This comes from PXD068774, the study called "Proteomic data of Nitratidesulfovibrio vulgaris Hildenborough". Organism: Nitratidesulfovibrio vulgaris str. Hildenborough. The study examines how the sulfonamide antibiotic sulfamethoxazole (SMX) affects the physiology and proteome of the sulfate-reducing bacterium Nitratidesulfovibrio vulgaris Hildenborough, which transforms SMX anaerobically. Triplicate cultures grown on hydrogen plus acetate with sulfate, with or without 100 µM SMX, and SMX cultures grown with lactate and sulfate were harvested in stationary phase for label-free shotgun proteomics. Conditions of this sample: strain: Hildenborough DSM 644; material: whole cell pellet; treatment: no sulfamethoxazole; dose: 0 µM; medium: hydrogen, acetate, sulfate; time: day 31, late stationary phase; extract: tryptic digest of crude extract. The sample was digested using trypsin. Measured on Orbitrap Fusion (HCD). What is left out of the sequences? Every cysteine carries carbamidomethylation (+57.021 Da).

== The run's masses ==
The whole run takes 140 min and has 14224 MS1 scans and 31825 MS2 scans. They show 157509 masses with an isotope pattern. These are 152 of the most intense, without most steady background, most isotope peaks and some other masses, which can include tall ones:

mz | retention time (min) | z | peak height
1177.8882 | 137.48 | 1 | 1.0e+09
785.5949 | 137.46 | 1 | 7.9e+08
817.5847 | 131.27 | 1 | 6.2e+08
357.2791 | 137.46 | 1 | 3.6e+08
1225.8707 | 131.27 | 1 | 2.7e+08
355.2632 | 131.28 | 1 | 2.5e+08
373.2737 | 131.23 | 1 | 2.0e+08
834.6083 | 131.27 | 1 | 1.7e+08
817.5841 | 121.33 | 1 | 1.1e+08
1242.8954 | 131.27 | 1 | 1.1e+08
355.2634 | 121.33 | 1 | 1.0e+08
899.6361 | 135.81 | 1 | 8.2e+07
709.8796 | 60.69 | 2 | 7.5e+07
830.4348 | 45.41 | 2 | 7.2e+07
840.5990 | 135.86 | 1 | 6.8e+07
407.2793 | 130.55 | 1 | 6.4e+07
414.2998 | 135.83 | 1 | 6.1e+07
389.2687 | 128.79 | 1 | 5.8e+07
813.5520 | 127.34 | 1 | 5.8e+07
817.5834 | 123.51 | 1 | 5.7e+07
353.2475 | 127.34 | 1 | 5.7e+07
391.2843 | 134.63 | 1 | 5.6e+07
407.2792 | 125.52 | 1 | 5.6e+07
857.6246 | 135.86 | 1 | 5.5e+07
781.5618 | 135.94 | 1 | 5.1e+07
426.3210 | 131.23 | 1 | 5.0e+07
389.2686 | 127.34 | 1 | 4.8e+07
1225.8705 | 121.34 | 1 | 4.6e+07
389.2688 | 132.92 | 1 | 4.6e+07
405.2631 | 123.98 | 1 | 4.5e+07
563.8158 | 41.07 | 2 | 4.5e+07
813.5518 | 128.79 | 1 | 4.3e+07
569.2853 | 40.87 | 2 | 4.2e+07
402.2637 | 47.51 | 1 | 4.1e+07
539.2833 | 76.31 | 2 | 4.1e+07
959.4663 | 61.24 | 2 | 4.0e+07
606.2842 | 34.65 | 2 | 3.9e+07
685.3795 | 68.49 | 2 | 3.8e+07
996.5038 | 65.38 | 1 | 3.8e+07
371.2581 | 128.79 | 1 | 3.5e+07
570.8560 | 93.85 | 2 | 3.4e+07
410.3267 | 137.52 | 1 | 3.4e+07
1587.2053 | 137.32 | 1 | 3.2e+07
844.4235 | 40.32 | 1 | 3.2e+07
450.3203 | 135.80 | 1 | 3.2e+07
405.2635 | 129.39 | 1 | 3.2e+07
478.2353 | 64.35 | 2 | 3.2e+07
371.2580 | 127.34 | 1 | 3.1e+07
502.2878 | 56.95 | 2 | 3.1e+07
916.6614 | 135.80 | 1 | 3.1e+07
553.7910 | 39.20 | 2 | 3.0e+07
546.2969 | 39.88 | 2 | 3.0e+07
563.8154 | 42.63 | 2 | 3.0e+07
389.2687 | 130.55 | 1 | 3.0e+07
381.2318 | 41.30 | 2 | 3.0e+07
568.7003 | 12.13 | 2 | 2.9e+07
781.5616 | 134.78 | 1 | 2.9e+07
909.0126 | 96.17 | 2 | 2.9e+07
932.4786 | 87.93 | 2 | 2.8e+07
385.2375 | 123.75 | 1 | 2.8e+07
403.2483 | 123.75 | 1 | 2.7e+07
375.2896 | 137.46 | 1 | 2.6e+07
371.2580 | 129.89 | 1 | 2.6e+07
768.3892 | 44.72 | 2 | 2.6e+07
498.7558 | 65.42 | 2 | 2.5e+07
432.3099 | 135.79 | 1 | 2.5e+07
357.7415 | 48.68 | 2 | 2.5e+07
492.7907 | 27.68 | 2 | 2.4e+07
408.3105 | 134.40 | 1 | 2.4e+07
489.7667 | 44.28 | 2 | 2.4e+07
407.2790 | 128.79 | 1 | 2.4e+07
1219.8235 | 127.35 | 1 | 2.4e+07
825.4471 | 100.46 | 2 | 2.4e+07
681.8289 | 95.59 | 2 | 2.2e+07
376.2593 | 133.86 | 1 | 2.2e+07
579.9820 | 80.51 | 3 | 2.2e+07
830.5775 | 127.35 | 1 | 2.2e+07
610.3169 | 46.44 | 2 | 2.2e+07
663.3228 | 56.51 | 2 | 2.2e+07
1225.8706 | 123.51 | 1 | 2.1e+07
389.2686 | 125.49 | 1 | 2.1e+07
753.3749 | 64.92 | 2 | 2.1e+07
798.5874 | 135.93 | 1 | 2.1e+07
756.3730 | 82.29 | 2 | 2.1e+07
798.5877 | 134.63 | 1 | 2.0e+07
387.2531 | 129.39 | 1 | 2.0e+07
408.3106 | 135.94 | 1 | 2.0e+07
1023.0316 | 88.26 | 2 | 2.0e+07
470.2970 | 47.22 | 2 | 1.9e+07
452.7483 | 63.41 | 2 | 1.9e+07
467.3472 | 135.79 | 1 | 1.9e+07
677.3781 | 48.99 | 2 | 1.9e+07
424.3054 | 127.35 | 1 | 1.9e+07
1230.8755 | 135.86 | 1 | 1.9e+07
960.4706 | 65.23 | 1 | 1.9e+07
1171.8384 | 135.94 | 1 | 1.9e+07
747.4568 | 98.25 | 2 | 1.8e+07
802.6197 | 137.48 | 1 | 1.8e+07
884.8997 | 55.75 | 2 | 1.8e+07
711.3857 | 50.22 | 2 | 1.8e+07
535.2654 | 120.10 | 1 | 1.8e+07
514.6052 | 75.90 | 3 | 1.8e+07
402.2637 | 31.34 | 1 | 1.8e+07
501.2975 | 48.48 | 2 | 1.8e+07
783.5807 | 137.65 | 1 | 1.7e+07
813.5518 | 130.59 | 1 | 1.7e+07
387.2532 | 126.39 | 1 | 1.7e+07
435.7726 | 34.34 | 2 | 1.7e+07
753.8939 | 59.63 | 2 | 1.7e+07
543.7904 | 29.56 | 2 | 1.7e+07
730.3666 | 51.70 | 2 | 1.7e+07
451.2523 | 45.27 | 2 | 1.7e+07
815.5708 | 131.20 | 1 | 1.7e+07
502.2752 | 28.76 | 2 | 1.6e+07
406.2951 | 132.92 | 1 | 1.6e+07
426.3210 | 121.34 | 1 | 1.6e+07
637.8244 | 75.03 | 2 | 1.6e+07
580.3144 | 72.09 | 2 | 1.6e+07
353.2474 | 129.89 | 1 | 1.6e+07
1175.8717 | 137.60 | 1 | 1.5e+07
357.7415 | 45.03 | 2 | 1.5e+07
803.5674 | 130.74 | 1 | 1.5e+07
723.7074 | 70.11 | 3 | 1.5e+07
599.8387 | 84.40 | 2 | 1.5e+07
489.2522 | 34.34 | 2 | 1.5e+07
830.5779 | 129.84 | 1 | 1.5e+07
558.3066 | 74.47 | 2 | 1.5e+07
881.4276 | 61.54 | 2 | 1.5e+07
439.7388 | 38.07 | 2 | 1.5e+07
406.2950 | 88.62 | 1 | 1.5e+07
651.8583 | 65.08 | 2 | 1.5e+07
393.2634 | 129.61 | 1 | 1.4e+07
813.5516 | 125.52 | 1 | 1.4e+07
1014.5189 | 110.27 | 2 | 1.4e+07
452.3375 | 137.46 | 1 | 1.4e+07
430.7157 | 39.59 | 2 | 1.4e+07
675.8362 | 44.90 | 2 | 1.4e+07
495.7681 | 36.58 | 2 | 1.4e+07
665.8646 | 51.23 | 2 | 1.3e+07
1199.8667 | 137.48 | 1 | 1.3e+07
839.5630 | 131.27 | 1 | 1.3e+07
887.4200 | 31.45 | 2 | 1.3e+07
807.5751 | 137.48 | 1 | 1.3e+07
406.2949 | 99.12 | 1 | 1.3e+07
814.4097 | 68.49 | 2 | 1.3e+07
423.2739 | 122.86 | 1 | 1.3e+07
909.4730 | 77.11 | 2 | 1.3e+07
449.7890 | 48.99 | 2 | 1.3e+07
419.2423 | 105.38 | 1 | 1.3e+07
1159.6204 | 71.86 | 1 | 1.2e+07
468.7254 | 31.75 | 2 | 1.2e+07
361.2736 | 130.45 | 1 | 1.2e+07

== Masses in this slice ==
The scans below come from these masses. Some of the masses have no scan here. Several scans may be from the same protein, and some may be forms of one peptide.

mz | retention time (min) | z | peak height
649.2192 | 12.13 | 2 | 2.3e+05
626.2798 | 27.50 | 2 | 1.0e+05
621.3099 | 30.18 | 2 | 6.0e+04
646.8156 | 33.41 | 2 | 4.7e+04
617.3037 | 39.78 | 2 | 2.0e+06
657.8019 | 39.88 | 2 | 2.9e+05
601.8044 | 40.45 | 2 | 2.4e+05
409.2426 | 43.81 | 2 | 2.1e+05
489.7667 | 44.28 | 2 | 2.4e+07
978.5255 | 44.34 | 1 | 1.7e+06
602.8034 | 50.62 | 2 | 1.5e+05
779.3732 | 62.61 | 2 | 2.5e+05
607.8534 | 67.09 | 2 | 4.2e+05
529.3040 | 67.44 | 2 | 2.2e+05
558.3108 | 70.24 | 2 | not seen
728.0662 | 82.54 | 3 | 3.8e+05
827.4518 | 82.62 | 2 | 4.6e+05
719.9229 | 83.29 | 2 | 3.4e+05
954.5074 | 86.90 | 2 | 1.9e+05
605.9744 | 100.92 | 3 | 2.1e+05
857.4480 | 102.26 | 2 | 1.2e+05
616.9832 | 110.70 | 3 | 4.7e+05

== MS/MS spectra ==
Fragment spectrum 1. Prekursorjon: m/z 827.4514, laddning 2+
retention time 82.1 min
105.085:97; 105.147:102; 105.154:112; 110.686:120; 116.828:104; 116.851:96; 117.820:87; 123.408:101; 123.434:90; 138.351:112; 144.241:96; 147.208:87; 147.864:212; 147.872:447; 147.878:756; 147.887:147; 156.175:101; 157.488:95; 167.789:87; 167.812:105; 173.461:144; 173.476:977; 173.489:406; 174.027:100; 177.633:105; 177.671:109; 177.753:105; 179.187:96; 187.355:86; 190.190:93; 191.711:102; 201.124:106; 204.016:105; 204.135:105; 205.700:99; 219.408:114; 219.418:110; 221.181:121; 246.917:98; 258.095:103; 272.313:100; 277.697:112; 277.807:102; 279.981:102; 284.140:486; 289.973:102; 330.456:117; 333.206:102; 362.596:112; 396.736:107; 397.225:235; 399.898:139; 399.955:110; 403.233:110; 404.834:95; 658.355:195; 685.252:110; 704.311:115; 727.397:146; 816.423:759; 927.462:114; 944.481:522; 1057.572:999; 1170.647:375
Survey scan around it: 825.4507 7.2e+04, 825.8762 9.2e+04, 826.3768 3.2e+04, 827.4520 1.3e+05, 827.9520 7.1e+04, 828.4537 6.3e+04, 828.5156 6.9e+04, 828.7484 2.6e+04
Peptide call: LSPWILQGTPEASVR (prob. 0.90)
Labelled peaks:
105.085:97 unassigned; 105.147:102 unassigned; 105.154:112 unassigned; 110.686:120 unassigned; 116.828:104 unassigned; 116.851:96 unassigned; 117.820:87 unassigned; 123.408:101 unassigned; 123.434:90 unassigned; 138.351:112 unassigned; 144.241:96 unassigned; 147.208:87 unassigned; 147.864:212 unassigned; 147.872:447 unassigned; 147.878:756 unassigned; 147.887:147 unassigned; 156.175:101 unassigned; 157.488:95 unassigned; 167.789:87 unassigned; 167.812:105 unassigned; 173.461:144 unassigned; 173.476:977 unassigned; 173.489:406 unassigned; 174.027:100 unassigned; 177.633:105 unassigned; 177.671:109 unassigned; 177.753:105 unassigned; 179.187:96 unassigned; 187.355:86 unassigned; 190.190:93 unassigned; 191.711:102 unassigned; 201.124:106 b2+; 204.016:105 unassigned; 204.135:105 unassigned; 205.700:99 unassigned; 219.408:114 unassigned; 219.418:110 unassigned; 221.181:121 unassigned; 246.917:98 unassigned; 258.095:103 unassigned; 272.313:100 unassigned; 277.697:112 unassigned; 277.807:102 unassigned; 279.981:102 unassigned; 284.140:486 unassigned; 289.973:102 unassigned; 330.456:117 unassigned; 333.206:102 unassigned; 362.596:112 unassigned; 396.736:107 unassigned; 397.225:235 PWI internal; 399.898:139 unassigned; 399.955:110 unassigned; 403.233:110 unassigned; 404.834:95 unassigned; 658.355:195 y6+; 685.252:110 unassigned; 704.311:115 unassigned; 727.397:146 y13++; 816.423:759 y8+; 927.462:114 y9-NH3+; 944.481:522 y9+; 1057.572:999 y10+; 1170.647:375 y11+

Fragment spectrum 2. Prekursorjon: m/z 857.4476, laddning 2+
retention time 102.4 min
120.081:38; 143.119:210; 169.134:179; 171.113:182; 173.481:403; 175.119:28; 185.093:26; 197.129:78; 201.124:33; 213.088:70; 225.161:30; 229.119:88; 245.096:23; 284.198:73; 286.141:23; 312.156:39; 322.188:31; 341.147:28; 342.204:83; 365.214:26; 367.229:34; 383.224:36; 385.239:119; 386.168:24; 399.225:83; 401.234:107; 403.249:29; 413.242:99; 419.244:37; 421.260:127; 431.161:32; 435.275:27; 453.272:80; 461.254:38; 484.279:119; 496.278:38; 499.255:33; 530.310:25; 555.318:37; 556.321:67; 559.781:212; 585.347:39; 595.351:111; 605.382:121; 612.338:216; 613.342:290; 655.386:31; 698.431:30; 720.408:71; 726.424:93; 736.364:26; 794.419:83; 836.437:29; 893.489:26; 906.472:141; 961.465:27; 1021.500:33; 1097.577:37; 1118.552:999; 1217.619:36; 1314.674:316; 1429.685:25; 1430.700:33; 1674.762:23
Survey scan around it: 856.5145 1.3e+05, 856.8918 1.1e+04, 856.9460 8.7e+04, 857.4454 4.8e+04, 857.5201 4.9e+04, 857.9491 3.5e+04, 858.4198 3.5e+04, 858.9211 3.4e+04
Peptide call: unassigned

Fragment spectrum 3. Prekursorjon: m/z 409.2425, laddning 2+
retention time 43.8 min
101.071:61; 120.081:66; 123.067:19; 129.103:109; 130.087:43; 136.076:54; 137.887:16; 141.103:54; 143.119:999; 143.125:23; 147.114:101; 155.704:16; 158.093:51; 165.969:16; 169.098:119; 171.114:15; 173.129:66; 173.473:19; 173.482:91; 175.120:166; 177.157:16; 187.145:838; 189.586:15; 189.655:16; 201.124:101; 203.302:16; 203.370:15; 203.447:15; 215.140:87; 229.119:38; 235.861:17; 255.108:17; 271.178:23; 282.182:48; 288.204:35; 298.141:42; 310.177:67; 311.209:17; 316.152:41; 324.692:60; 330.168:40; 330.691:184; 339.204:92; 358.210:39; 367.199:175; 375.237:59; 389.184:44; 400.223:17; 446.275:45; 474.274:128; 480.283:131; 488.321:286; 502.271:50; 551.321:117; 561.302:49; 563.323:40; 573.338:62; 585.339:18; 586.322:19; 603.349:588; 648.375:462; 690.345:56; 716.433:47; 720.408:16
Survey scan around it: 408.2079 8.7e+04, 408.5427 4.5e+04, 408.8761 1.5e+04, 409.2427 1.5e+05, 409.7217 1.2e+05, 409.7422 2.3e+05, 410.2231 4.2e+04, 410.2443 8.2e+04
Peptide call: TLDLSIR (prob. 0.99)
Labelled peaks:
101.071:61 unassigned; 120.081:66 unassigned; 123.067:19 unassigned; 129.103:109 unassigned; 130.087:43 unassigned; 136.076:54 unassigned; 137.887:16 unassigned; 141.103:54 unassigned; 143.119:999 unassigned; 143.125:23 unassigned; 147.114:101 unassigned; 155.704:16 unassigned; 158.093:51 y1-NH3+; 165.969:16 unassigned; 169.098:119 unassigned; 171.114:15 unassigned; 173.129:66 unassigned; 173.473:19 unassigned; 173.482:91 unassigned; 175.120:166 y1+; 177.157:16 unassigned; 187.145:838 a2+; 189.586:15 unassigned; 189.655:16 unassigned; 201.124:101 unassigned; 203.302:16 unassigned; 203.370:15 unassigned; 203.447:15 unassigned; 215.140:87 b2+; 229.119:38 unassigned; 235.861:17 unassigned; 255.108:17 unassigned; 271.178:23 y2-NH3+; 282.182:48 unassigned; 288.204:35 y2+; 298.141:42 DLS-H2O internal; 310.177:67 unassigned; 311.209:17 unassigned; 316.152:41 DLS internal; 324.692:60 unassigned; 330.168:40 b3+; 330.691:184 unassigned; 339.204:92 unassigned; 358.210:39 y3-NH3+; 367.199:175 unassigned; 375.237:59 y3+; 389.184:44 unassigned; 400.223:17 unassigned; 446.275:45 unassigned; 474.274:128 unassigned; 480.283:131 unassigned; 488.321:286 y4+; 502.271:50 unassigned; 551.321:117 unassigned; 561.302:49 unassigned; 563.323:40 unassigned; 573.338:62 unassigned; 585.339:18 y5-H2O+; 586.322:19 y5-NH3+; 603.349:588 y5+; 648.375:462 unassigned; 690.345:56 unassigned; 716.433:47 y6+; 720.408:16 unassigned

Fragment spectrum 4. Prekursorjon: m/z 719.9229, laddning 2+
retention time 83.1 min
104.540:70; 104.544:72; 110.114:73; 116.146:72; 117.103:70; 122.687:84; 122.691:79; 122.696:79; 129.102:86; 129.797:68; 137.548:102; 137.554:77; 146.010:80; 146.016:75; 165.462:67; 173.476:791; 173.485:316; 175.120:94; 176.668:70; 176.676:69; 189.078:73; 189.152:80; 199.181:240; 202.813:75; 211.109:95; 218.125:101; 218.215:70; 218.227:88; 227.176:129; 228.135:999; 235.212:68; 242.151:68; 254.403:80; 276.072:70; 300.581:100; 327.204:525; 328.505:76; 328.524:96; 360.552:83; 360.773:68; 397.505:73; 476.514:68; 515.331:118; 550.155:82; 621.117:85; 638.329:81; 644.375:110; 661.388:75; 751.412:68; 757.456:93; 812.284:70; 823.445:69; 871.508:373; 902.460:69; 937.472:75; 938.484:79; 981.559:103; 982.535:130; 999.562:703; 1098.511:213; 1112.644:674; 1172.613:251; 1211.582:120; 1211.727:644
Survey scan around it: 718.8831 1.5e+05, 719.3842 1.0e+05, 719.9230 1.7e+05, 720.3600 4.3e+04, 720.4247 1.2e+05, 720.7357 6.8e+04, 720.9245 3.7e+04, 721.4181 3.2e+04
Peptide call: VQVIQNLEGGILR (prob. 0.99)
Labelled peaks:
104.540:70 unassigned; 104.544:72 unassigned; 110.114:73 unassigned; 116.146:72 unassigned; 117.103:70 unassigned; 122.687:84 unassigned; 122.691:79 unassigned; 122.696:79 unassigned; 129.102:86 unassigned; 129.797:68 unassigned; 137.548:102 unassigned; 137.554:77 unassigned; 146.010:80 unassigned; 146.016:75 unassigned; 165.462:67 unassigned; 173.476:791 unassigned; 173.485:316 unassigned; 175.120:94 y1+; 176.668:70 unassigned; 176.676:69 unassigned; 189.078:73 unassigned; 189.152:80 unassigned; 199.181:240 IL-CO internal; 202.813:75 unassigned; 211.109:95 b2-NH3+; 218.125:101 unassigned; 218.215:70 unassigned; 218.227:88 unassigned; 227.176:129 IL internal; 228.135:999 b2+; 235.212:68 unassigned; 242.151:68 IQ internal; 254.403:80 unassigned; 276.072:70 unassigned; 300.581:100 unassigned; 327.204:525 b3+; 328.505:76 unassigned; 328.524:96 unassigned; 360.552:83 unassigned; 360.773:68 unassigned; 397.505:73 unassigned; 476.514:68 unassigned; 515.331:118 y5+; 550.155:82 unassigned; 621.117:85 unassigned; 638.329:81 unassigned; 644.375:110 y6+; 661.388:75 y12-H2O++; 751.412:68 unassigned; 757.456:93 y7+; 812.284:70 unassigned; 823.445:69 unassigned; 871.508:373 y8+; 902.460:69 unassigned; 937.472:75 unassigned; 938.484:79 unassigned; 981.559:103 y9-H2O+; 982.535:130 y9-NH3+; 999.562:703 y9+; 1098.511:213 unassigned; 1112.644:674 y10+; 1172.613:251 unassigned; 1211.582:120 unassigned; 1211.727:644 unassigned

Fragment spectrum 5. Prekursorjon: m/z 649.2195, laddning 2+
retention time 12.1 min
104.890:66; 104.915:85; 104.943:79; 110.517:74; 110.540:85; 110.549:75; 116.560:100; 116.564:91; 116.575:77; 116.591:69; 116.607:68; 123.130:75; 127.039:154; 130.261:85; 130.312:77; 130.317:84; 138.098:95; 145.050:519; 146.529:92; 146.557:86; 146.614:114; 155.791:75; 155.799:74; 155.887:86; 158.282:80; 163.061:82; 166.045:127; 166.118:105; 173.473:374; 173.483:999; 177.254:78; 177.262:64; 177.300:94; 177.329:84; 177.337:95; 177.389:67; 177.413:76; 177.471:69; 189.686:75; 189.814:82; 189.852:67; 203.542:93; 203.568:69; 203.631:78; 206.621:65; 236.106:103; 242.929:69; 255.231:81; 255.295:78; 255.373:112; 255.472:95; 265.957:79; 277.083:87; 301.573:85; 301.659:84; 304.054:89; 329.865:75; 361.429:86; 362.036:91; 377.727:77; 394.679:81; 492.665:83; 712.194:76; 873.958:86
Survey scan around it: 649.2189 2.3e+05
Peptide call: none found

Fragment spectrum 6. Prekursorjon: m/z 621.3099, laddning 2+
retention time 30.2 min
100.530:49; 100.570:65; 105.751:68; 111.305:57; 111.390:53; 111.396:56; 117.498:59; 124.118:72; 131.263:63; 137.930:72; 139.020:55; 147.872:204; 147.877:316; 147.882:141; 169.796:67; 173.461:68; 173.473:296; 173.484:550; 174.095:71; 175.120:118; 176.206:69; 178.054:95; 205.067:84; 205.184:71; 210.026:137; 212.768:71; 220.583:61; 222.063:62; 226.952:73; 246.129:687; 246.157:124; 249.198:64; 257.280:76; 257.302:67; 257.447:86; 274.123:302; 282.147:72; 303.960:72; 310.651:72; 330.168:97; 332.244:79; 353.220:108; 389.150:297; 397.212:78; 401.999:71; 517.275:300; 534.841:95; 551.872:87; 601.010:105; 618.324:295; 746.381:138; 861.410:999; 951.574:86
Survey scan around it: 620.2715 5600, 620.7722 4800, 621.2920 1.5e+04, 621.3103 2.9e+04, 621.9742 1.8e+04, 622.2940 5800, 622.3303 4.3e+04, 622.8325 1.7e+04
Peptide call: (pyro)-QVAVDQTAAEAR (prob. 0.99)
Labelled peaks:
100.530:49 unassigned; 100.570:65 unassigned; 105.751:68 unassigned; 111.305:57 unassigned; 111.390:53 unassigned; 111.396:56 unassigned; 117.498:59 unassigned; 124.118:72 unassigned; 131.263:63 unassigned; 137.930:72 unassigned; 139.020:55 unassigned; 147.872:204 unassigned; 147.877:316 unassigned; 147.882:141 unassigned; 169.796:67 unassigned; 173.461:68 unassigned; 173.473:296 unassigned; 173.484:550 unassigned; 174.095:71 unassigned; 175.120:118 y1+; 176.206:69 unassigned; 178.054:95 unassigned; 205.067:84 unassigned; 205.184:71 unassigned; 210.026:137 unassigned; 212.768:71 unassigned; 220.583:61 unassigned; 222.063:62 unassigned; 226.952:73 unassigned; 246.129:687 unassigned; 246.157:124 y2+; 249.198:64 unassigned; 257.280:76 unassigned; 257.302:67 unassigned; 257.447:86 unassigned; 274.123:302 unassigned; 282.147:72 b3+; 303.960:72 unassigned; 310.651:72 unassigned; 330.168:97 unassigned; 332.244:79 unassigned; 353.220:108 unassigned; 389.150:297 unassigned; 397.212:78 unassigned; 401.999:71 unassigned; 517.275:300 y5+; 534.841:95 unassigned; 551.872:87 unassigned; 601.010:105 unassigned; 618.324:295 y6+; 746.381:138 y7+; 861.410:999 y8+; 951.574:86 unassigned

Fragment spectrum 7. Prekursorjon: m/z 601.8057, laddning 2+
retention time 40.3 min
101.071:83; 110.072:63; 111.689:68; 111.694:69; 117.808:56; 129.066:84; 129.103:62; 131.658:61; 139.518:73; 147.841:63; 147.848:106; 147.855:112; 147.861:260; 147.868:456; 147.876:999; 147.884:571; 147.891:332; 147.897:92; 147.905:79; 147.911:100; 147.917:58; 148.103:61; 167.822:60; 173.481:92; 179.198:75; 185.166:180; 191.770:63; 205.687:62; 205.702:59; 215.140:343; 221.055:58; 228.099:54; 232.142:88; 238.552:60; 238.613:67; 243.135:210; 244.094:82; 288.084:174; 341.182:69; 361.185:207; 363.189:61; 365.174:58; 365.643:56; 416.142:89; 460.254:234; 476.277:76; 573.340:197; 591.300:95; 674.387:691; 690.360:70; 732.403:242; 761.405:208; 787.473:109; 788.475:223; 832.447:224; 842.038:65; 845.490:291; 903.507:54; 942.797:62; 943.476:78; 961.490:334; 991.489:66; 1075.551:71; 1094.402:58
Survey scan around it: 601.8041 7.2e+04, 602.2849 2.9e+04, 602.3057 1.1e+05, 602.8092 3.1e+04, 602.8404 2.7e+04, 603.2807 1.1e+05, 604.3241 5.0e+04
Peptide call: GADGDITLVEGR (prob. 0.99)
Labelled peaks:
101.071:83 a2+; 110.072:63 unassigned; 111.689:68 unassigned; 111.694:69 unassigned; 117.808:56 unassigned; 129.066:84 b2+; 129.103:62 unassigned; 131.658:61 unassigned; 139.518:73 unassigned; 147.841:63 unassigned; 147.848:106 unassigned; 147.855:112 unassigned; 147.861:260 unassigned; 147.868:456 unassigned; 147.876:999 unassigned; 147.884:571 unassigned; 147.891:332 unassigned; 147.897:92 unassigned; 147.905:79 unassigned; 147.911:100 unassigned; 147.917:58 unassigned; 148.103:61 unassigned; 167.822:60 unassigned; 173.481:92 unassigned; 179.198:75 unassigned; 185.166:180 unassigned; 191.770:63 unassigned; 205.687:62 unassigned; 205.702:59 unassigned; 215.140:343 unassigned; 221.055:58 unassigned; 228.099:54 unassigned; 232.142:88 y2+; 238.552:60 unassigned; 238.613:67 unassigned; 243.135:210 unassigned; 244.094:82 b3+; 288.084:174 unassigned; 341.182:69 unassigned; 361.185:207 y3+; 363.189:61 unassigned; 365.174:58 unassigned; 365.643:56 unassigned; 416.142:89 b5+; 460.254:234 y4+; 476.277:76 unassigned; 573.340:197 y5+; 591.300:95 unassigned; 674.387:691 y6+; 690.360:70 unassigned; 732.403:242 unassigned; 761.405:208 unassigned; 787.473:109 y7+; 788.475:223 unassigned; 832.447:224 unassigned; 842.038:65 unassigned; 845.490:291 unassigned; 903.507:54 unassigned; 942.797:62 unassigned; 943.476:78 unassigned; 961.490:334 unassigned; 991.489:66 unassigned; 1075.551:71 unassigned; 1094.402:58 unassigned

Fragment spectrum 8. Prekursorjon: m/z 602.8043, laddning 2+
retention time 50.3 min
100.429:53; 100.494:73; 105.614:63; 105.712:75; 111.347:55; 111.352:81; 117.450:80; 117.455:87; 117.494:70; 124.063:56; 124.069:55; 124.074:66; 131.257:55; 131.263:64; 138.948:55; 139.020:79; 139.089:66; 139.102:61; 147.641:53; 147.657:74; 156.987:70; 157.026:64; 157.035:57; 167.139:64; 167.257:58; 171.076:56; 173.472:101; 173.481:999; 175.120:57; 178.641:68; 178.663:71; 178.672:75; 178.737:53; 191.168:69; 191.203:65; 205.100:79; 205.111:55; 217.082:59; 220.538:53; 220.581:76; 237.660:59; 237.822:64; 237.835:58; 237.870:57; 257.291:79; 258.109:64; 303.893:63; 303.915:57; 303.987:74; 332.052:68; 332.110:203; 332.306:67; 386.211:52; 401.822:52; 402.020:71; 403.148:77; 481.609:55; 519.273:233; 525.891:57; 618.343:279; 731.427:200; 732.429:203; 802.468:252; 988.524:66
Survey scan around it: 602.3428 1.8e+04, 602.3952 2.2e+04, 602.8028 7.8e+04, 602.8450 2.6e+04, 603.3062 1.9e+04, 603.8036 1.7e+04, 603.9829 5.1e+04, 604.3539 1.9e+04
Peptide call: TDDAALVACLR (prob. 0.99)
Labelled peaks:
100.429:53 unassigned; 100.494:73 unassigned; 105.614:63 unassigned; 105.712:75 unassigned; 111.347:55 unassigned; 111.352:81 unassigned; 117.450:80 unassigned; 117.455:87 unassigned; 117.494:70 unassigned; 124.063:56 unassigned; 124.069:55 unassigned; 124.074:66 unassigned; 131.257:55 unassigned; 131.263:64 unassigned; 138.948:55 unassigned; 139.020:79 unassigned; 139.089:66 unassigned; 139.102:61 unassigned; 147.641:53 unassigned; 147.657:74 unassigned; 156.987:70 unassigned; 157.026:64 unassigned; 157.035:57 unassigned; 167.139:64 unassigned; 167.257:58 unassigned; 171.076:56 unassigned; 173.472:101 unassigned; 173.481:999 unassigned; 175.120:57 y1+; 178.641:68 unassigned; 178.663:71 unassigned; 178.672:75 unassigned; 178.737:53 unassigned; 191.168:69 unassigned; 191.203:65 unassigned; 205.100:79 unassigned; 205.111:55 unassigned; 217.082:59 b2+; 220.538:53 unassigned; 220.581:76 unassigned; 237.660:59 unassigned; 237.822:64 unassigned; 237.835:58 unassigned; 237.870:57 unassigned; 257.291:79 unassigned; 258.109:64 DAA internal; 303.893:63 unassigned; 303.915:57 unassigned; 303.987:74 unassigned; 332.052:68 unassigned; 332.110:203 b3+; 332.306:67 unassigned; 386.211:52 unassigned; 401.822:52 unassigned; 402.020:71 unassigned; 403.148:77 b4+; 481.609:55 unassigned; 519.273:233 y4+; 525.891:57 unassigned; 618.343:279 y5+; 731.427:200 y6+; 732.429:203 unassigned; 802.468:252 y7+; 988.524:66 y9+

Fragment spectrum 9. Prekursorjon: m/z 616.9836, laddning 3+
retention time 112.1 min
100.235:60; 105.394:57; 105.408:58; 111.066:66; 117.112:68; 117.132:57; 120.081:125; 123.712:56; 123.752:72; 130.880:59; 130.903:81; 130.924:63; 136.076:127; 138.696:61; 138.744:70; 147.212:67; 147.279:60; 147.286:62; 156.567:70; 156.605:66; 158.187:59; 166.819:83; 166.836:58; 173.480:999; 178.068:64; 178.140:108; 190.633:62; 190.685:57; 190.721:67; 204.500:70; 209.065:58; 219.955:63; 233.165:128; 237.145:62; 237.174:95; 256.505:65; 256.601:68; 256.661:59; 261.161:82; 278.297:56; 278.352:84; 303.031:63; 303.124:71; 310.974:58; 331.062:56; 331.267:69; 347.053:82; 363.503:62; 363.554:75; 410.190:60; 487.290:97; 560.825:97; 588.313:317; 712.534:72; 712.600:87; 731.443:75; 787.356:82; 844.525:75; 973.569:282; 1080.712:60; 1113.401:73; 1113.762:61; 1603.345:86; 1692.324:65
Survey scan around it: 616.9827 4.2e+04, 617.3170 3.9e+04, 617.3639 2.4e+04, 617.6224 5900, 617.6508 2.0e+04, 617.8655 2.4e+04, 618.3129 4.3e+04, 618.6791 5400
Peptide call: no confident match

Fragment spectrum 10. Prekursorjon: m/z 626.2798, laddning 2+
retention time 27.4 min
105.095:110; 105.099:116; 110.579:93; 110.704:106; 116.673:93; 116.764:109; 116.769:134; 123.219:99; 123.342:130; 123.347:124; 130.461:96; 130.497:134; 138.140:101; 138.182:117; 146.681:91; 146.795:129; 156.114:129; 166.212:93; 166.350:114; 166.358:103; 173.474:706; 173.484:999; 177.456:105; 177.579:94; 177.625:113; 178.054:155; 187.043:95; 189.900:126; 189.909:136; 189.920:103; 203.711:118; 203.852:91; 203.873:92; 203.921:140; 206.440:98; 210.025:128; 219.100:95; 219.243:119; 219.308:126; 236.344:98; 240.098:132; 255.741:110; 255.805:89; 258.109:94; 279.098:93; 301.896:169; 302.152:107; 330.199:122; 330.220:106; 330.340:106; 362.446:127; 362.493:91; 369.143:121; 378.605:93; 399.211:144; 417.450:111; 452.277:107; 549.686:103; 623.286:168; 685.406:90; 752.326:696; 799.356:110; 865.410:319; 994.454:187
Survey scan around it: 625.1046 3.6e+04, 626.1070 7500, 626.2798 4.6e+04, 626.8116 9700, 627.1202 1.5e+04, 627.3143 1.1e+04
Peptide call: EQEIEEMTSR (prob. 0.90)
Labelled peaks:
105.095:110 unassigned; 105.099:116 unassigned; 110.579:93 unassigned; 110.704:106 unassigned; 116.673:93 unassigned; 116.764:109 unassigned; 116.769:134 unassigned; 123.219:99 unassigned; 123.342:130 unassigned; 123.347:124 unassigned; 130.461:96 unassigned; 130.497:134 unassigned; 138.140:101 unassigned; 138.182:117 unassigned; 146.681:91 unassigned; 146.795:129 unassigned; 156.114:129 unassigned; 166.212:93 unassigned; 166.350:114 unassigned; 166.358:103 unassigned; 173.474:706 unassigned; 173.484:999 unassigned; 177.456:105 unassigned; 177.579:94 unassigned; 177.625:113 unassigned; 178.054:155 unassigned; 187.043:95 unassigned; 189.900:126 unassigned; 189.909:136 unassigned; 189.920:103 unassigned; 203.711:118 unassigned; 203.852:91 unassigned; 203.873:92 unassigned; 203.921:140 unassigned; 206.440:98 unassigned; 210.025:128 unassigned; 219.100:95 unassigned; 219.243:119 unassigned; 219.308:126 unassigned; 236.344:98 unassigned; 240.098:132 b2-H2O+; 255.741:110 unassigned; 255.805:89 unassigned; 258.109:94 b2+; 279.098:93 unassigned; 301.896:169 unassigned; 302.152:107 unassigned; 330.199:122 unassigned; 330.220:106 unassigned; 330.340:106 unassigned; 362.446:127 unassigned; 362.493:91 unassigned; 369.143:121 b3-H2O+; 378.605:93 unassigned; 399.211:144 unassigned; 417.450:111 unassigned; 452.277:107 unassigned; 549.686:103 unassigned; 623.286:168 y5+; 685.406:90 unassigned; 752.326:696 y6+; 799.356:110 unassigned; 865.410:319 y7+; 994.454:187 y8+

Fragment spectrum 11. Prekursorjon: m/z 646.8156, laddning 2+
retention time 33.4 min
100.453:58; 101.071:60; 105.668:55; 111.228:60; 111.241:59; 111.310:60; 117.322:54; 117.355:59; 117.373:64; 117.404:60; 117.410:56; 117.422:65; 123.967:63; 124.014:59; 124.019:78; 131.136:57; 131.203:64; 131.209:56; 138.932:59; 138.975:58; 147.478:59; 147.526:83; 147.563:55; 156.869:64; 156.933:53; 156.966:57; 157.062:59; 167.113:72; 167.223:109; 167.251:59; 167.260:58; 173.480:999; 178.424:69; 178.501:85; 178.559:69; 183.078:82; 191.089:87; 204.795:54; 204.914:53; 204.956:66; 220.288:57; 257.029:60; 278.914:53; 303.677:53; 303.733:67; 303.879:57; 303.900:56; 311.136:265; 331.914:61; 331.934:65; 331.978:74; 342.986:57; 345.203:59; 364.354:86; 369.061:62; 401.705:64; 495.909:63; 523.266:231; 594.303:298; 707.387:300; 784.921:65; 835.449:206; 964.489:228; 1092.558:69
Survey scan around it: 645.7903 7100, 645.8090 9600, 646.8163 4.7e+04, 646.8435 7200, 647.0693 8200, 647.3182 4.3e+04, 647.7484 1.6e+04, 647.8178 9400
Peptide call: EAQEQLASFNR (prob. 0.99)
Labelled peaks:
100.453:58 unassigned; 101.071:60 Imm-Q; 105.668:55 unassigned; 111.228:60 unassigned; 111.241:59 unassigned; 111.310:60 unassigned; 117.322:54 unassigned; 117.355:59 unassigned; 117.373:64 unassigned; 117.404:60 unassigned; 117.410:56 unassigned; 117.422:65 unassigned; 123.967:63 unassigned; 124.014:59 unassigned; 124.019:78 unassigned; 131.136:57 unassigned; 131.203:64 unassigned; 131.209:56 unassigned; 138.932:59 unassigned; 138.975:58 unassigned; 147.478:59 unassigned; 147.526:83 unassigned; 147.563:55 unassigned; 156.869:64 unassigned; 156.933:53 unassigned; 156.966:57 unassigned; 157.062:59 unassigned; 167.113:72 unassigned; 167.223:109 unassigned; 167.251:59 unassigned; 167.260:58 unassigned; 173.480:999 unassigned; 178.424:69 unassigned; 178.501:85 unassigned; 178.559:69 unassigned; 183.078:82 b2-H2O+; 191.089:87 unassigned; 204.795:54 unassigned; 204.914:53 unassigned; 204.956:66 unassigned; 220.288:57 unassigned; 257.029:60 unassigned; 278.914:53 unassigned; 303.677:53 unassigned; 303.733:67 unassigned; 303.879:57 unassigned; 303.900:56 unassigned; 311.136:265 b3-H2O+; 331.914:61 unassigned; 331.934:65 unassigned; 331.978:74 unassigned; 342.986:57 unassigned; 345.203:59 unassigned; 364.354:86 unassigned; 369.061:62 unassigned; 401.705:64 unassigned; 495.909:63 unassigned; 523.266:231 y4+; 594.303:298 y5+; 707.387:300 y6+; 784.921:65 unassigned; 835.449:206 y7+; 964.489:228 y8+; 1092.558:69 y9+

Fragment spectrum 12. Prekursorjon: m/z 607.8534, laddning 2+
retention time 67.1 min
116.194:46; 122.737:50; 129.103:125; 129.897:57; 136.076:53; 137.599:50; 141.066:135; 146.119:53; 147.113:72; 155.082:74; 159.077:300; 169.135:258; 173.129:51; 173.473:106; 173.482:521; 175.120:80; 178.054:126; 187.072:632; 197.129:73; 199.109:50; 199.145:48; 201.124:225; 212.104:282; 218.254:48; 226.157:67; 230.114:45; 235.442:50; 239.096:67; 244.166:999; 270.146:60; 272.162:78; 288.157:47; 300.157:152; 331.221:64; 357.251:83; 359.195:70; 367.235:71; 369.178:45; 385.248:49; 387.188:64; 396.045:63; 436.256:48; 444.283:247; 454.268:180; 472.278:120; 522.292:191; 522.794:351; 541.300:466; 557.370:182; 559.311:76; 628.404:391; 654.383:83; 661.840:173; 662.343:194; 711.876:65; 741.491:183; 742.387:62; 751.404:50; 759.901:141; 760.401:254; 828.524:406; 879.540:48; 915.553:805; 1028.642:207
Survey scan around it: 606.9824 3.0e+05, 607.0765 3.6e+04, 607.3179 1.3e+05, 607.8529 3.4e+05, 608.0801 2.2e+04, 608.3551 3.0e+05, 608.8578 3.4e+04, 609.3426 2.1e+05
Peptide call: GEISSLAISIPK (prob. 0.99)
Labelled peaks:
116.194:46 unassigned; 122.737:50 unassigned; 129.103:125 y1-H2O+; 129.897:57 unassigned; 136.076:53 unassigned; 137.599:50 unassigned; 141.066:135 unassigned; 146.119:53 unassigned; 147.113:72 y1+; 155.082:74 unassigned; 159.077:300 a2+; 169.135:258 unassigned; 173.129:51 IS-CO internal; 173.473:106 unassigned; 173.482:521 unassigned; 175.120:80 unassigned; 178.054:126 unassigned; 187.072:632 b2+; 197.129:73 unassigned; 199.109:50 unassigned; 199.145:48 unassigned; 201.124:225 IS internal; 212.104:282 unassigned; 218.254:48 unassigned; 226.157:67 y2-H2O+; 230.114:45 unassigned; 235.442:50 unassigned; 239.096:67 unassigned; 244.166:999 y2+; 270.146:60 ISS-H2O internal; 272.162:78 a3+; 288.157:47 ISS internal; 300.157:152 b3+; 331.221:64 unassigned; 357.251:83 y3+; 359.195:70 a4+; 367.235:71 unassigned; 369.178:45 b4-H2O+; 385.248:49 SLAI internal; 387.188:64 b4+; 396.045:63 unassigned; 436.256:48 unassigned; 444.283:247 y4+; 454.268:180 unassigned; 472.278:120 unassigned; 522.292:191 unassigned; 522.794:351 unassigned; 541.300:466 unassigned; 557.370:182 y5+; 559.311:76 unassigned; 628.404:391 y6+; 654.383:83 unassigned; 661.840:173 unassigned; 662.343:194 unassigned; 711.876:65 unassigned; 741.491:183 y7+; 742.387:62 unassigned; 751.404:50 unassigned; 759.901:141 unassigned; 760.401:254 unassigned; 828.524:406 y8+; 879.540:48 unassigned; 915.553:805 y9+; 1028.642:207 y10+

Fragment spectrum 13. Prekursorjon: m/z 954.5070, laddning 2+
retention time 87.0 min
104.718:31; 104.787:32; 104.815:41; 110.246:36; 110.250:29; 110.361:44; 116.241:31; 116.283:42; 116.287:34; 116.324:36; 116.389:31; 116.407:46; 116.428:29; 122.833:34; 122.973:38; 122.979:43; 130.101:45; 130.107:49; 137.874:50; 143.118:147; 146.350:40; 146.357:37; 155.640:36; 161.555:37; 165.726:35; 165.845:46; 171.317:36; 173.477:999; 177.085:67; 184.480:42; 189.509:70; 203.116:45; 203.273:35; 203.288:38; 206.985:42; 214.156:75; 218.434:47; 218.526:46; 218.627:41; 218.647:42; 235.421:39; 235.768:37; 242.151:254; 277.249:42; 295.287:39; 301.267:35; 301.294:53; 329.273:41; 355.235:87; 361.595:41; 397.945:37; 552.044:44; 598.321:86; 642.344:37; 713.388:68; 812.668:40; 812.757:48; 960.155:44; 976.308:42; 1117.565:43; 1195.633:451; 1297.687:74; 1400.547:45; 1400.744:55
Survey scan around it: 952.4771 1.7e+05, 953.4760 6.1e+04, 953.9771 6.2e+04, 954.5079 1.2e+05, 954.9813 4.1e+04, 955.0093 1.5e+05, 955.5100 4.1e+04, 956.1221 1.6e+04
Peptide call: unidentified

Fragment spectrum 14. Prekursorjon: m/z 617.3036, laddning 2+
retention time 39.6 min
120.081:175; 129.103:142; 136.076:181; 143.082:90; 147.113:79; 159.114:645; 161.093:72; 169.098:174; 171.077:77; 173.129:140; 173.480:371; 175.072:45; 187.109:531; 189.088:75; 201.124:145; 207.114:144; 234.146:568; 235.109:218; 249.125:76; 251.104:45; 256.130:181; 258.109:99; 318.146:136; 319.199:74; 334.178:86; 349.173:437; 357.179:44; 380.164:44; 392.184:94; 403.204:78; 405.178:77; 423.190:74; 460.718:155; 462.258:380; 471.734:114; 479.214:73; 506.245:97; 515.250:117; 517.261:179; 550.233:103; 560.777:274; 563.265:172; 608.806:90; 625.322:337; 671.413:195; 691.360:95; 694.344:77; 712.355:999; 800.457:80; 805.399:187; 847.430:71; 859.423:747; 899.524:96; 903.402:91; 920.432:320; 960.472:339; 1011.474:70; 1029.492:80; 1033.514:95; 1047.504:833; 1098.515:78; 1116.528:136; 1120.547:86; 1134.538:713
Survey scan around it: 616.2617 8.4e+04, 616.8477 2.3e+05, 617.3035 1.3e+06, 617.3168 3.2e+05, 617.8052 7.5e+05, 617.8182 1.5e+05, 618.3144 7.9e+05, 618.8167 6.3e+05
Peptide call: VSSTFSYIDSK (prob. 0.99)
Labelled peaks:
120.081:175 Imm-F; 129.103:142 y1-H2O+; 136.076:181 Imm-Y; 143.082:90 unassigned; 147.113:79 y1+; 159.114:645 a2+; 161.093:72 ST-CO internal; 169.098:174 b2-H2O+; 171.077:77 ST-H2O internal; 173.129:140 unassigned; 173.480:371 unassigned; 175.072:45 SS internal; 187.109:531 b2+; 189.088:75 ST internal; 201.124:145 unassigned; 207.114:144 FS-CO internal; 234.146:568 y2+; 235.109:218 FS internal; 249.125:76 TF internal; 251.104:45 SY internal; 256.130:181 b3-H2O+; 258.109:99 unassigned; 318.146:136 unassigned; 319.199:74 unassigned; 334.178:86 unassigned; 349.173:437 y3+; 357.179:44 b4-H2O+; 380.164:44 unassigned; 392.184:94 YID internal; 403.204:78 unassigned; 405.178:77 unassigned; 423.190:74 SSTF internal; 460.718:155 unassigned; 462.258:380 y4+; 471.734:114 y8-H2O++; 479.214:73 SYID internal; 506.245:97 unassigned; 515.250:117 y9-H2O++; 517.261:179 unassigned; 550.233:103 unassigned; 560.777:274 unassigned; 563.265:172 unassigned; 608.806:90 unassigned; 625.322:337 y5+; 671.413:195 unassigned; 691.360:95 unassigned; 694.344:77 y6-H2O+; 712.355:999 y6+; 800.457:80 unassigned; 805.399:187 unassigned; 847.430:71 unassigned; 859.423:747 y7+; 899.524:96 unassigned; 903.402:91 unassigned; 920.432:320 unassigned; 960.472:339 y8+; 1011.474:70 unassigned; 1029.492:80 y9-H2O+; 1033.514:95 unassigned; 1047.504:833 y9+; 1098.515:78 unassigned; 1116.528:136 y10-H2O+; 1120.547:86 unassigned; 1134.538:713 y10+

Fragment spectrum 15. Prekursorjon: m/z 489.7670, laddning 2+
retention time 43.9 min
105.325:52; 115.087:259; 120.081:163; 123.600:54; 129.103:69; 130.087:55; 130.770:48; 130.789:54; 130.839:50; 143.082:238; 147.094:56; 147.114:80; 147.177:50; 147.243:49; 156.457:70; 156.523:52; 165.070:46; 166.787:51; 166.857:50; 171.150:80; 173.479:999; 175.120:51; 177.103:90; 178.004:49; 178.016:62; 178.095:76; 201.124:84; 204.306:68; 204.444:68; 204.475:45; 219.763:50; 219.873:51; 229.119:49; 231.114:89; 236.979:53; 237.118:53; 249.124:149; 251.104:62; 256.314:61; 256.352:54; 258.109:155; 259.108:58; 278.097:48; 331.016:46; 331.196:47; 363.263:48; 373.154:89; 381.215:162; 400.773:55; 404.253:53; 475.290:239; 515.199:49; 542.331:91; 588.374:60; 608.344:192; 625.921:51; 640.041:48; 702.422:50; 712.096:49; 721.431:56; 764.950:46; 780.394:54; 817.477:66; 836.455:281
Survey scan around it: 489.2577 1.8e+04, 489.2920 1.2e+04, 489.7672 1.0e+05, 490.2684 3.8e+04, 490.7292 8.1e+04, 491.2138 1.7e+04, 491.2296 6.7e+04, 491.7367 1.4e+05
Peptide call: AADLVQSFK (prob. 0.99)
Labelled peaks:
105.325:52 unassigned; 115.087:259 a2+; 120.081:163 Imm-F; 123.600:54 unassigned; 129.103:69 y1-H2O+; 130.087:55 y1-NH3+; 130.770:48 unassigned; 130.789:54 unassigned; 130.839:50 unassigned; 143.082:238 b2+; 147.094:56 unassigned; 147.114:80 y1+; 147.177:50 unassigned; 147.243:49 unassigned; 156.457:70 unassigned; 156.523:52 unassigned; 165.070:46 unassigned; 166.787:51 unassigned; 166.857:50 unassigned; 171.150:80 unassigned; 173.479:999 unassigned; 175.120:51 unassigned; 177.103:90 unassigned; 178.004:49 unassigned; 178.016:62 unassigned; 178.095:76 unassigned; 201.124:84 unassigned; 204.306:68 unassigned; 204.444:68 unassigned; 204.475:45 unassigned; 219.763:50 unassigned; 219.873:51 unassigned; 229.119:49 unassigned; 231.114:89 unassigned; 236.979:53 unassigned; 237.118:53 unassigned; 249.124:149 unassigned; 251.104:62 unassigned; 256.314:61 unassigned; 256.352:54 unassigned; 258.109:155 b3+; 259.108:58 unassigned; 278.097:48 unassigned; 331.016:46 unassigned; 331.196:47 unassigned; 363.263:48 unassigned; 373.154:89 unassigned; 381.215:162 y3+; 400.773:55 unassigned; 404.253:53 unassigned; 475.290:239 unassigned; 515.199:49 unassigned; 542.331:91 unassigned; 588.374:60 unassigned; 608.344:192 y5+; 625.921:51 unassigned; 640.041:48 unassigned; 702.422:50 unassigned; 712.096:49 unassigned; 721.431:56 y6+; 764.950:46 unassigned; 780.394:54 unassigned; 817.477:66 unassigned; 836.455:281 y7+

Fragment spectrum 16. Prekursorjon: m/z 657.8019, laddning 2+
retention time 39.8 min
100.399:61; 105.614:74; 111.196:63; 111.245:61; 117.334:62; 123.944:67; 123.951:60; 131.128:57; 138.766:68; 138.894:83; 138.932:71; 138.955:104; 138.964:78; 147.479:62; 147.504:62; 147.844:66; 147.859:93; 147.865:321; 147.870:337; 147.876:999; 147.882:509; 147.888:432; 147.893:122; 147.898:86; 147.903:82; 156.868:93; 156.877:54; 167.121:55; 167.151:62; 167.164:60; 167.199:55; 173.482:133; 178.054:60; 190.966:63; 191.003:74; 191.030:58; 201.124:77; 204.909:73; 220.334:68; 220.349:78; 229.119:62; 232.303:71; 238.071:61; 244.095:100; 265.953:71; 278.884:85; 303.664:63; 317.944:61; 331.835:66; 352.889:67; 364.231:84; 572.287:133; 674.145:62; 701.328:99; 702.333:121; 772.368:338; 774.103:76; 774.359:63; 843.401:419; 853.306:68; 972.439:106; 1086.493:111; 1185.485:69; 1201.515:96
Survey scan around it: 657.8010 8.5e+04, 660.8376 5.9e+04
Peptide call: IDNEAAESFYR (prob. 0.99)
Labelled peaks:
100.399:61 unassigned; 105.614:74 unassigned; 111.196:63 unassigned; 111.245:61 unassigned; 117.334:62 unassigned; 123.944:67 unassigned; 123.951:60 unassigned; 131.128:57 unassigned; 138.766:68 unassigned; 138.894:83 unassigned; 138.932:71 unassigned; 138.955:104 unassigned; 138.964:78 unassigned; 147.479:62 unassigned; 147.504:62 unassigned; 147.844:66 unassigned; 147.859:93 unassigned; 147.865:321 unassigned; 147.870:337 unassigned; 147.876:999 unassigned; 147.882:509 unassigned; 147.888:432 unassigned; 147.893:122 unassigned; 147.898:86 unassigned; 147.903:82 unassigned; 156.868:93 unassigned; 156.877:54 unassigned; 167.121:55 unassigned; 167.151:62 unassigned; 167.164:60 unassigned; 167.199:55 unassigned; 173.482:133 unassigned; 178.054:60 unassigned; 190.966:63 unassigned; 191.003:74 unassigned; 191.030:58 unassigned; 201.124:77 a2+; 204.909:73 unassigned; 220.334:68 unassigned; 220.349:78 unassigned; 229.119:62 b2+; 232.303:71 unassigned; 238.071:61 unassigned; 244.095:100 unassigned; 265.953:71 unassigned; 278.884:85 unassigned; 303.664:63 unassigned; 317.944:61 unassigned; 331.835:66 unassigned; 352.889:67 unassigned; 364.231:84 unassigned; 572.287:133 y4+; 674.145:62 unassigned; 701.328:99 y5+; 702.333:121 unassigned; 772.368:338 y6+; 774.103:76 unassigned; 774.359:63 unassigned; 843.401:419 y7+; 853.306:68 unassigned; 972.439:106 y8+; 1086.493:111 y9+; 1185.485:69 unassigned; 1201.515:96 y10+

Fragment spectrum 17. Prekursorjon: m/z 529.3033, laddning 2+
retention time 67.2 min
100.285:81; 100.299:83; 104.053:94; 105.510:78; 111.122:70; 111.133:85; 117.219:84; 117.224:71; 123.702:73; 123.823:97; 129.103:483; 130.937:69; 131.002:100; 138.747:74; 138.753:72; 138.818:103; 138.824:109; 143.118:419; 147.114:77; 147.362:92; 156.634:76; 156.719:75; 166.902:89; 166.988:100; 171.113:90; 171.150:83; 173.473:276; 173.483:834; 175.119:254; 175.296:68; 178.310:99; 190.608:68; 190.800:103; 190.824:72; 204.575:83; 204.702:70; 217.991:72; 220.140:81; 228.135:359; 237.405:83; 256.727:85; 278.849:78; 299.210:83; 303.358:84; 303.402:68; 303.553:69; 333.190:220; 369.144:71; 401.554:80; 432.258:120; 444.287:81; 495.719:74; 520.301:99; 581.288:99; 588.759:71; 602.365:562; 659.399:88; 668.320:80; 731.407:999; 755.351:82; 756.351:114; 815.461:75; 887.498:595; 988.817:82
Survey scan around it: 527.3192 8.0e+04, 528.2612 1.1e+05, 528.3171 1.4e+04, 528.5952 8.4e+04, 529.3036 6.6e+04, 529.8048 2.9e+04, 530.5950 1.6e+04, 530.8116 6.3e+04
Peptide call: GLGVEGLVASR (prob. 0.99)
Labelled peaks:
100.285:81 unassigned; 100.299:83 unassigned; 104.053:94 unassigned; 105.510:78 unassigned; 111.122:70 unassigned; 111.133:85 unassigned; 117.219:84 unassigned; 117.224:71 unassigned; 123.702:73 unassigned; 123.823:97 unassigned; 129.103:483 unassigned; 130.937:69 unassigned; 131.002:100 unassigned; 138.747:74 unassigned; 138.753:72 unassigned; 138.818:103 unassigned; 138.824:109 unassigned; 143.118:419 a2+; 147.114:77 unassigned; 147.362:92 unassigned; 156.634:76 unassigned; 156.719:75 unassigned; 166.902:89 unassigned; 166.988:100 unassigned; 171.113:90 b2+; 171.150:83 unassigned; 173.473:276 unassigned; 173.483:834 unassigned; 175.119:254 y1+; 175.296:68 unassigned; 178.310:99 unassigned; 190.608:68 unassigned; 190.800:103 unassigned; 190.824:72 unassigned; 204.575:83 unassigned; 204.702:70 unassigned; 217.991:72 unassigned; 220.140:81 unassigned; 228.135:359 b3+; 237.405:83 unassigned; 256.727:85 unassigned; 278.849:78 unassigned; 299.210:83 unassigned; 303.358:84 unassigned; 303.402:68 unassigned; 303.553:69 unassigned; 333.190:220 y3+; 369.144:71 unassigned; 401.554:80 unassigned; 432.258:120 y4+; 444.287:81 unassigned; 495.719:74 unassigned; 520.301:99 p-H2O++; 581.288:99 unassigned; 588.759:71 unassigned; 602.365:562 y6+; 659.399:88 unassigned; 668.320:80 unassigned; 731.407:999 y7+; 755.351:82 unassigned; 756.351:114 unassigned; 815.461:75 unassigned; 887.498:595 y9+; 988.817:82 unassigned

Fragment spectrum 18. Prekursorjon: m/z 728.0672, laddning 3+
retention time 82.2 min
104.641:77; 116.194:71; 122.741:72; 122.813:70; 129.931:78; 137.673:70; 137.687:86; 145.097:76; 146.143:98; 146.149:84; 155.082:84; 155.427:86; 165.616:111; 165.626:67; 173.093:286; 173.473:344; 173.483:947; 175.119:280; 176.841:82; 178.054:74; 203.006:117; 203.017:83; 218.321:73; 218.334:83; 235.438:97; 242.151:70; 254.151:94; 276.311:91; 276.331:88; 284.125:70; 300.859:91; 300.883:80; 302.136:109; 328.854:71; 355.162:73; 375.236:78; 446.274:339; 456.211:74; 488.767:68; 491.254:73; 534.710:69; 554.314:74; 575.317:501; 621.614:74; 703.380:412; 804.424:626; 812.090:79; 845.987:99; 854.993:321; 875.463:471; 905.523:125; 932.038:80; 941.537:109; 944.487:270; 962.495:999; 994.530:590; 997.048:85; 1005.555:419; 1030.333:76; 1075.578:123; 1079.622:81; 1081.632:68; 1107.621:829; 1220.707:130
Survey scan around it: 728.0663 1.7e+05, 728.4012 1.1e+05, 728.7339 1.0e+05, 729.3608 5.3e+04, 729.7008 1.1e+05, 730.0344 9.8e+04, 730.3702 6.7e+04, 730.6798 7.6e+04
Peptide call: ATEATPRPVALLSATQEASLR (prob. 0.99)
Labelled peaks:
104.641:77 unassigned; 116.194:71 unassigned; 122.741:72 unassigned; 122.813:70 unassigned; 129.931:78 unassigned; 137.673:70 unassigned; 137.687:86 unassigned; 145.097:76 a2+; 146.143:98 unassigned; 146.149:84 unassigned; 155.082:84 b2-H2O+; 155.427:86 unassigned; 165.616:111 unassigned; 165.626:67 unassigned; 173.093:286 b2+; 173.473:344 unassigned; 173.483:947 unassigned; 175.119:280 y1+; 176.841:82 unassigned; 178.054:74 unassigned; 203.006:117 unassigned; 203.017:83 unassigned; 218.321:73 unassigned; 218.334:83 unassigned; 235.438:97 unassigned; 242.151:70 unassigned; 254.151:94 unassigned; 276.311:91 unassigned; 276.331:88 unassigned; 284.125:70 b3-H2O+; 300.859:91 unassigned; 300.883:80 unassigned; 302.136:109 b3+; 328.854:71 unassigned; 355.162:73 b4-H2O+; 375.236:78 y3+; 446.274:339 y4+; 456.211:74 b5-H2O+; 488.767:68 b10-H2O++; 491.254:73 unassigned; 534.710:69 unassigned; 554.314:74 b11++; 575.317:501 y5+; 621.614:74 unassigned; 703.380:412 y6+; 804.424:626 y7+; 812.090:79 unassigned; 845.987:99 y16-H2O++; 854.993:321 y16++; 875.463:471 y8+; 905.523:125 y17++; 932.038:80 y18-H2O++; 941.537:109 unassigned; 944.487:270 y9-H2O+; 962.495:999 y9+; 994.530:590 b10+; 997.048:85 y19-NH3++; 1005.555:419 y19++; 1030.333:76 unassigned; 1075.578:123 y10+; 1079.622:81 a11+; 1081.632:68 unassigned; 1107.621:829 b11+; 1220.707:130 b12+

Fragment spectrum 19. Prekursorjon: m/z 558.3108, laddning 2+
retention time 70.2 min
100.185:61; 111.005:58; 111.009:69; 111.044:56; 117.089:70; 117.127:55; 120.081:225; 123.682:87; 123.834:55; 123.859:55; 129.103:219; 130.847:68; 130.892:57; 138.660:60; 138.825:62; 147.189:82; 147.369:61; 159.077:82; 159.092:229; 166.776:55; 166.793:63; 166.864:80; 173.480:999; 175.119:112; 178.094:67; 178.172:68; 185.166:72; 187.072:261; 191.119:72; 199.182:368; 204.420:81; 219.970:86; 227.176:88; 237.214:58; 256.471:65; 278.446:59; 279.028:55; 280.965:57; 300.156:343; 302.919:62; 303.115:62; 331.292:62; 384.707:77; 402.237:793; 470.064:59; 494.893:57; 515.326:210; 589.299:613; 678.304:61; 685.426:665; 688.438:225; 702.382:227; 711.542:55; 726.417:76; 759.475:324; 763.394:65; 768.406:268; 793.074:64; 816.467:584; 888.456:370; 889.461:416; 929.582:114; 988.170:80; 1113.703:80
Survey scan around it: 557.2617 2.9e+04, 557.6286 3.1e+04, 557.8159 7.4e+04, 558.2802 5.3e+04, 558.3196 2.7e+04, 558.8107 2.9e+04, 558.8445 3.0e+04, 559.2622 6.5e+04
Peptide call: DAIMGLLPSAK (prob. 0.85)
Labelled peaks:
100.185:61 unassigned; 111.005:58 unassigned; 111.009:69 unassigned; 111.044:56 unassigned; 117.089:70 unassigned; 117.127:55 unassigned; 120.081:225 unassigned; 123.682:87 unassigned; 123.834:55 unassigned; 123.859:55 unassigned; 129.103:219 y1-H2O+; 130.847:68 unassigned; 130.892:57 unassigned; 138.660:60 unassigned; 138.825:62 unassigned; 147.189:82 unassigned; 147.369:61 unassigned; 159.077:82 a2+; 159.092:229 unassigned; 166.776:55 unassigned; 166.793:63 unassigned; 166.864:80 unassigned; 173.480:999 unassigned; 175.119:112 unassigned; 178.094:67 unassigned; 178.172:68 unassigned; 185.166:72 unassigned; 187.072:261 b2+; 191.119:72 unassigned; 199.182:368 unassigned; 204.420:81 unassigned; 219.970:86 unassigned; 227.176:88 unassigned; 237.214:58 unassigned; 256.471:65 unassigned; 278.446:59 unassigned; 279.028:55 unassigned; 280.965:57 unassigned; 300.156:343 b3+; 302.919:62 unassigned; 303.115:62 unassigned; 331.292:62 unassigned; 384.707:77 unassigned; 402.237:793 y4+; 470.064:59 unassigned; 494.893:57 unassigned; 515.326:210 y5+; 589.299:613 unassigned; 678.304:61 unassigned; 685.426:665 y7+; 688.438:225 unassigned; 702.382:227 unassigned; 711.542:55 unassigned; 726.417:76 unassigned; 759.475:324 unassigned; 763.394:65 unassigned; 768.406:268 unassigned; 793.074:64 unassigned; 816.467:584 y8+; 888.456:370 unassigned; 889.461:416 unassigned; 929.582:114 unassigned; 988.170:80 unassigned; 1113.703:80 unassigned

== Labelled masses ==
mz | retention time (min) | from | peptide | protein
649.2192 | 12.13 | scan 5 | unassigned | -
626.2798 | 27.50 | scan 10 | EQEIEEMTSR | Type I secretion membrane fusion protein, HlyD family (Q72DB1)
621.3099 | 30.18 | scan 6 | (pyro)-QVAVDQTAAEAR | histidine kinase (Q72E58)
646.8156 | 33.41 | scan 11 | EAQEQLASFNR | histidine kinase (Q72E58)
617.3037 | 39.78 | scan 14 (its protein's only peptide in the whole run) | VSSTFSYIDSK | Pilin, putative (Q72A81) (rests on one peptide)
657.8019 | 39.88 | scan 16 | IDNEAAESFYR | Type I secretion membrane fusion protein, HlyD family (Q72DB1)
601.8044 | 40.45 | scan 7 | GADGDITLVEGR | histidine kinase (Q72E58)
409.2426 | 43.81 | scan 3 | TLDLSIR | Uncharacterized protein (Q72F77)
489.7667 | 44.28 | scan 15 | AADLVQSFK | histidine kinase (Q72E58)
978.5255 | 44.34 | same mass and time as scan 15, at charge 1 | AADLVQSFK | histidine kinase (Q72E58)
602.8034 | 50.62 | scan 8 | TDDAALVACLR | Uncharacterized protein (Q72F77)
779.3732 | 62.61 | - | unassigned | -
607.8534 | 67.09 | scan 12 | GEISSLAISIPK | Type I secretion membrane fusion protein, HlyD family (Q72DB1)
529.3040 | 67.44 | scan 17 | GLGVEGLVASR | Uncharacterized protein (Q72F77)
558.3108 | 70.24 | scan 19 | DAIMGLLPSAK | Uncharacterized protein (A0A0H3A914)
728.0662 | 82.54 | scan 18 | ATEATPRPVALLSATQEASLR | Uncharacterized protein (A0A0H3A914)
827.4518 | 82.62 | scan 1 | LSPWILQGTPEASVR | Uncharacterized protein (A0A0H3A914)
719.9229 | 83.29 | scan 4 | VQVIQNLEGGILR | Type I secretion membrane fusion protein, HlyD family (Q72DB1)
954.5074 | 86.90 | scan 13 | unassigned | -
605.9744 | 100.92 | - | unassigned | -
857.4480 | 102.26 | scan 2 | unassigned | -
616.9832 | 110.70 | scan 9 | unassigned | -

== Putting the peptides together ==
- Scans 1, 18 and 19: 3 peptides of Uncharacterized protein (Dvul_1773, A0A0H3A914). These scans cover residues 154-168, 180-190 and 227-247 of its 315 residues.
- Scans 3, 8 and 17: 3 peptides of Uncharacterized protein (DVU_0337, Q72F77). These scans cover residues 141-151, 171-177 and 316-326 of its 656 residues.
- Scans 4, 10, 12 and 16: 4 peptides of Type I secretion membrane fusion protein, HlyD family (DVU_1018, Q72DB1). These scans cover residues 55-67, 86-96, 164-173 and 217-228 of its 429 residues.
- Scans 6, 7, 11 and 15: 4 peptides of histidine kinase (DVU_0721, Q72E58). These scans cover residues 485-496, 637-647 and 757-777 of its 936 residues.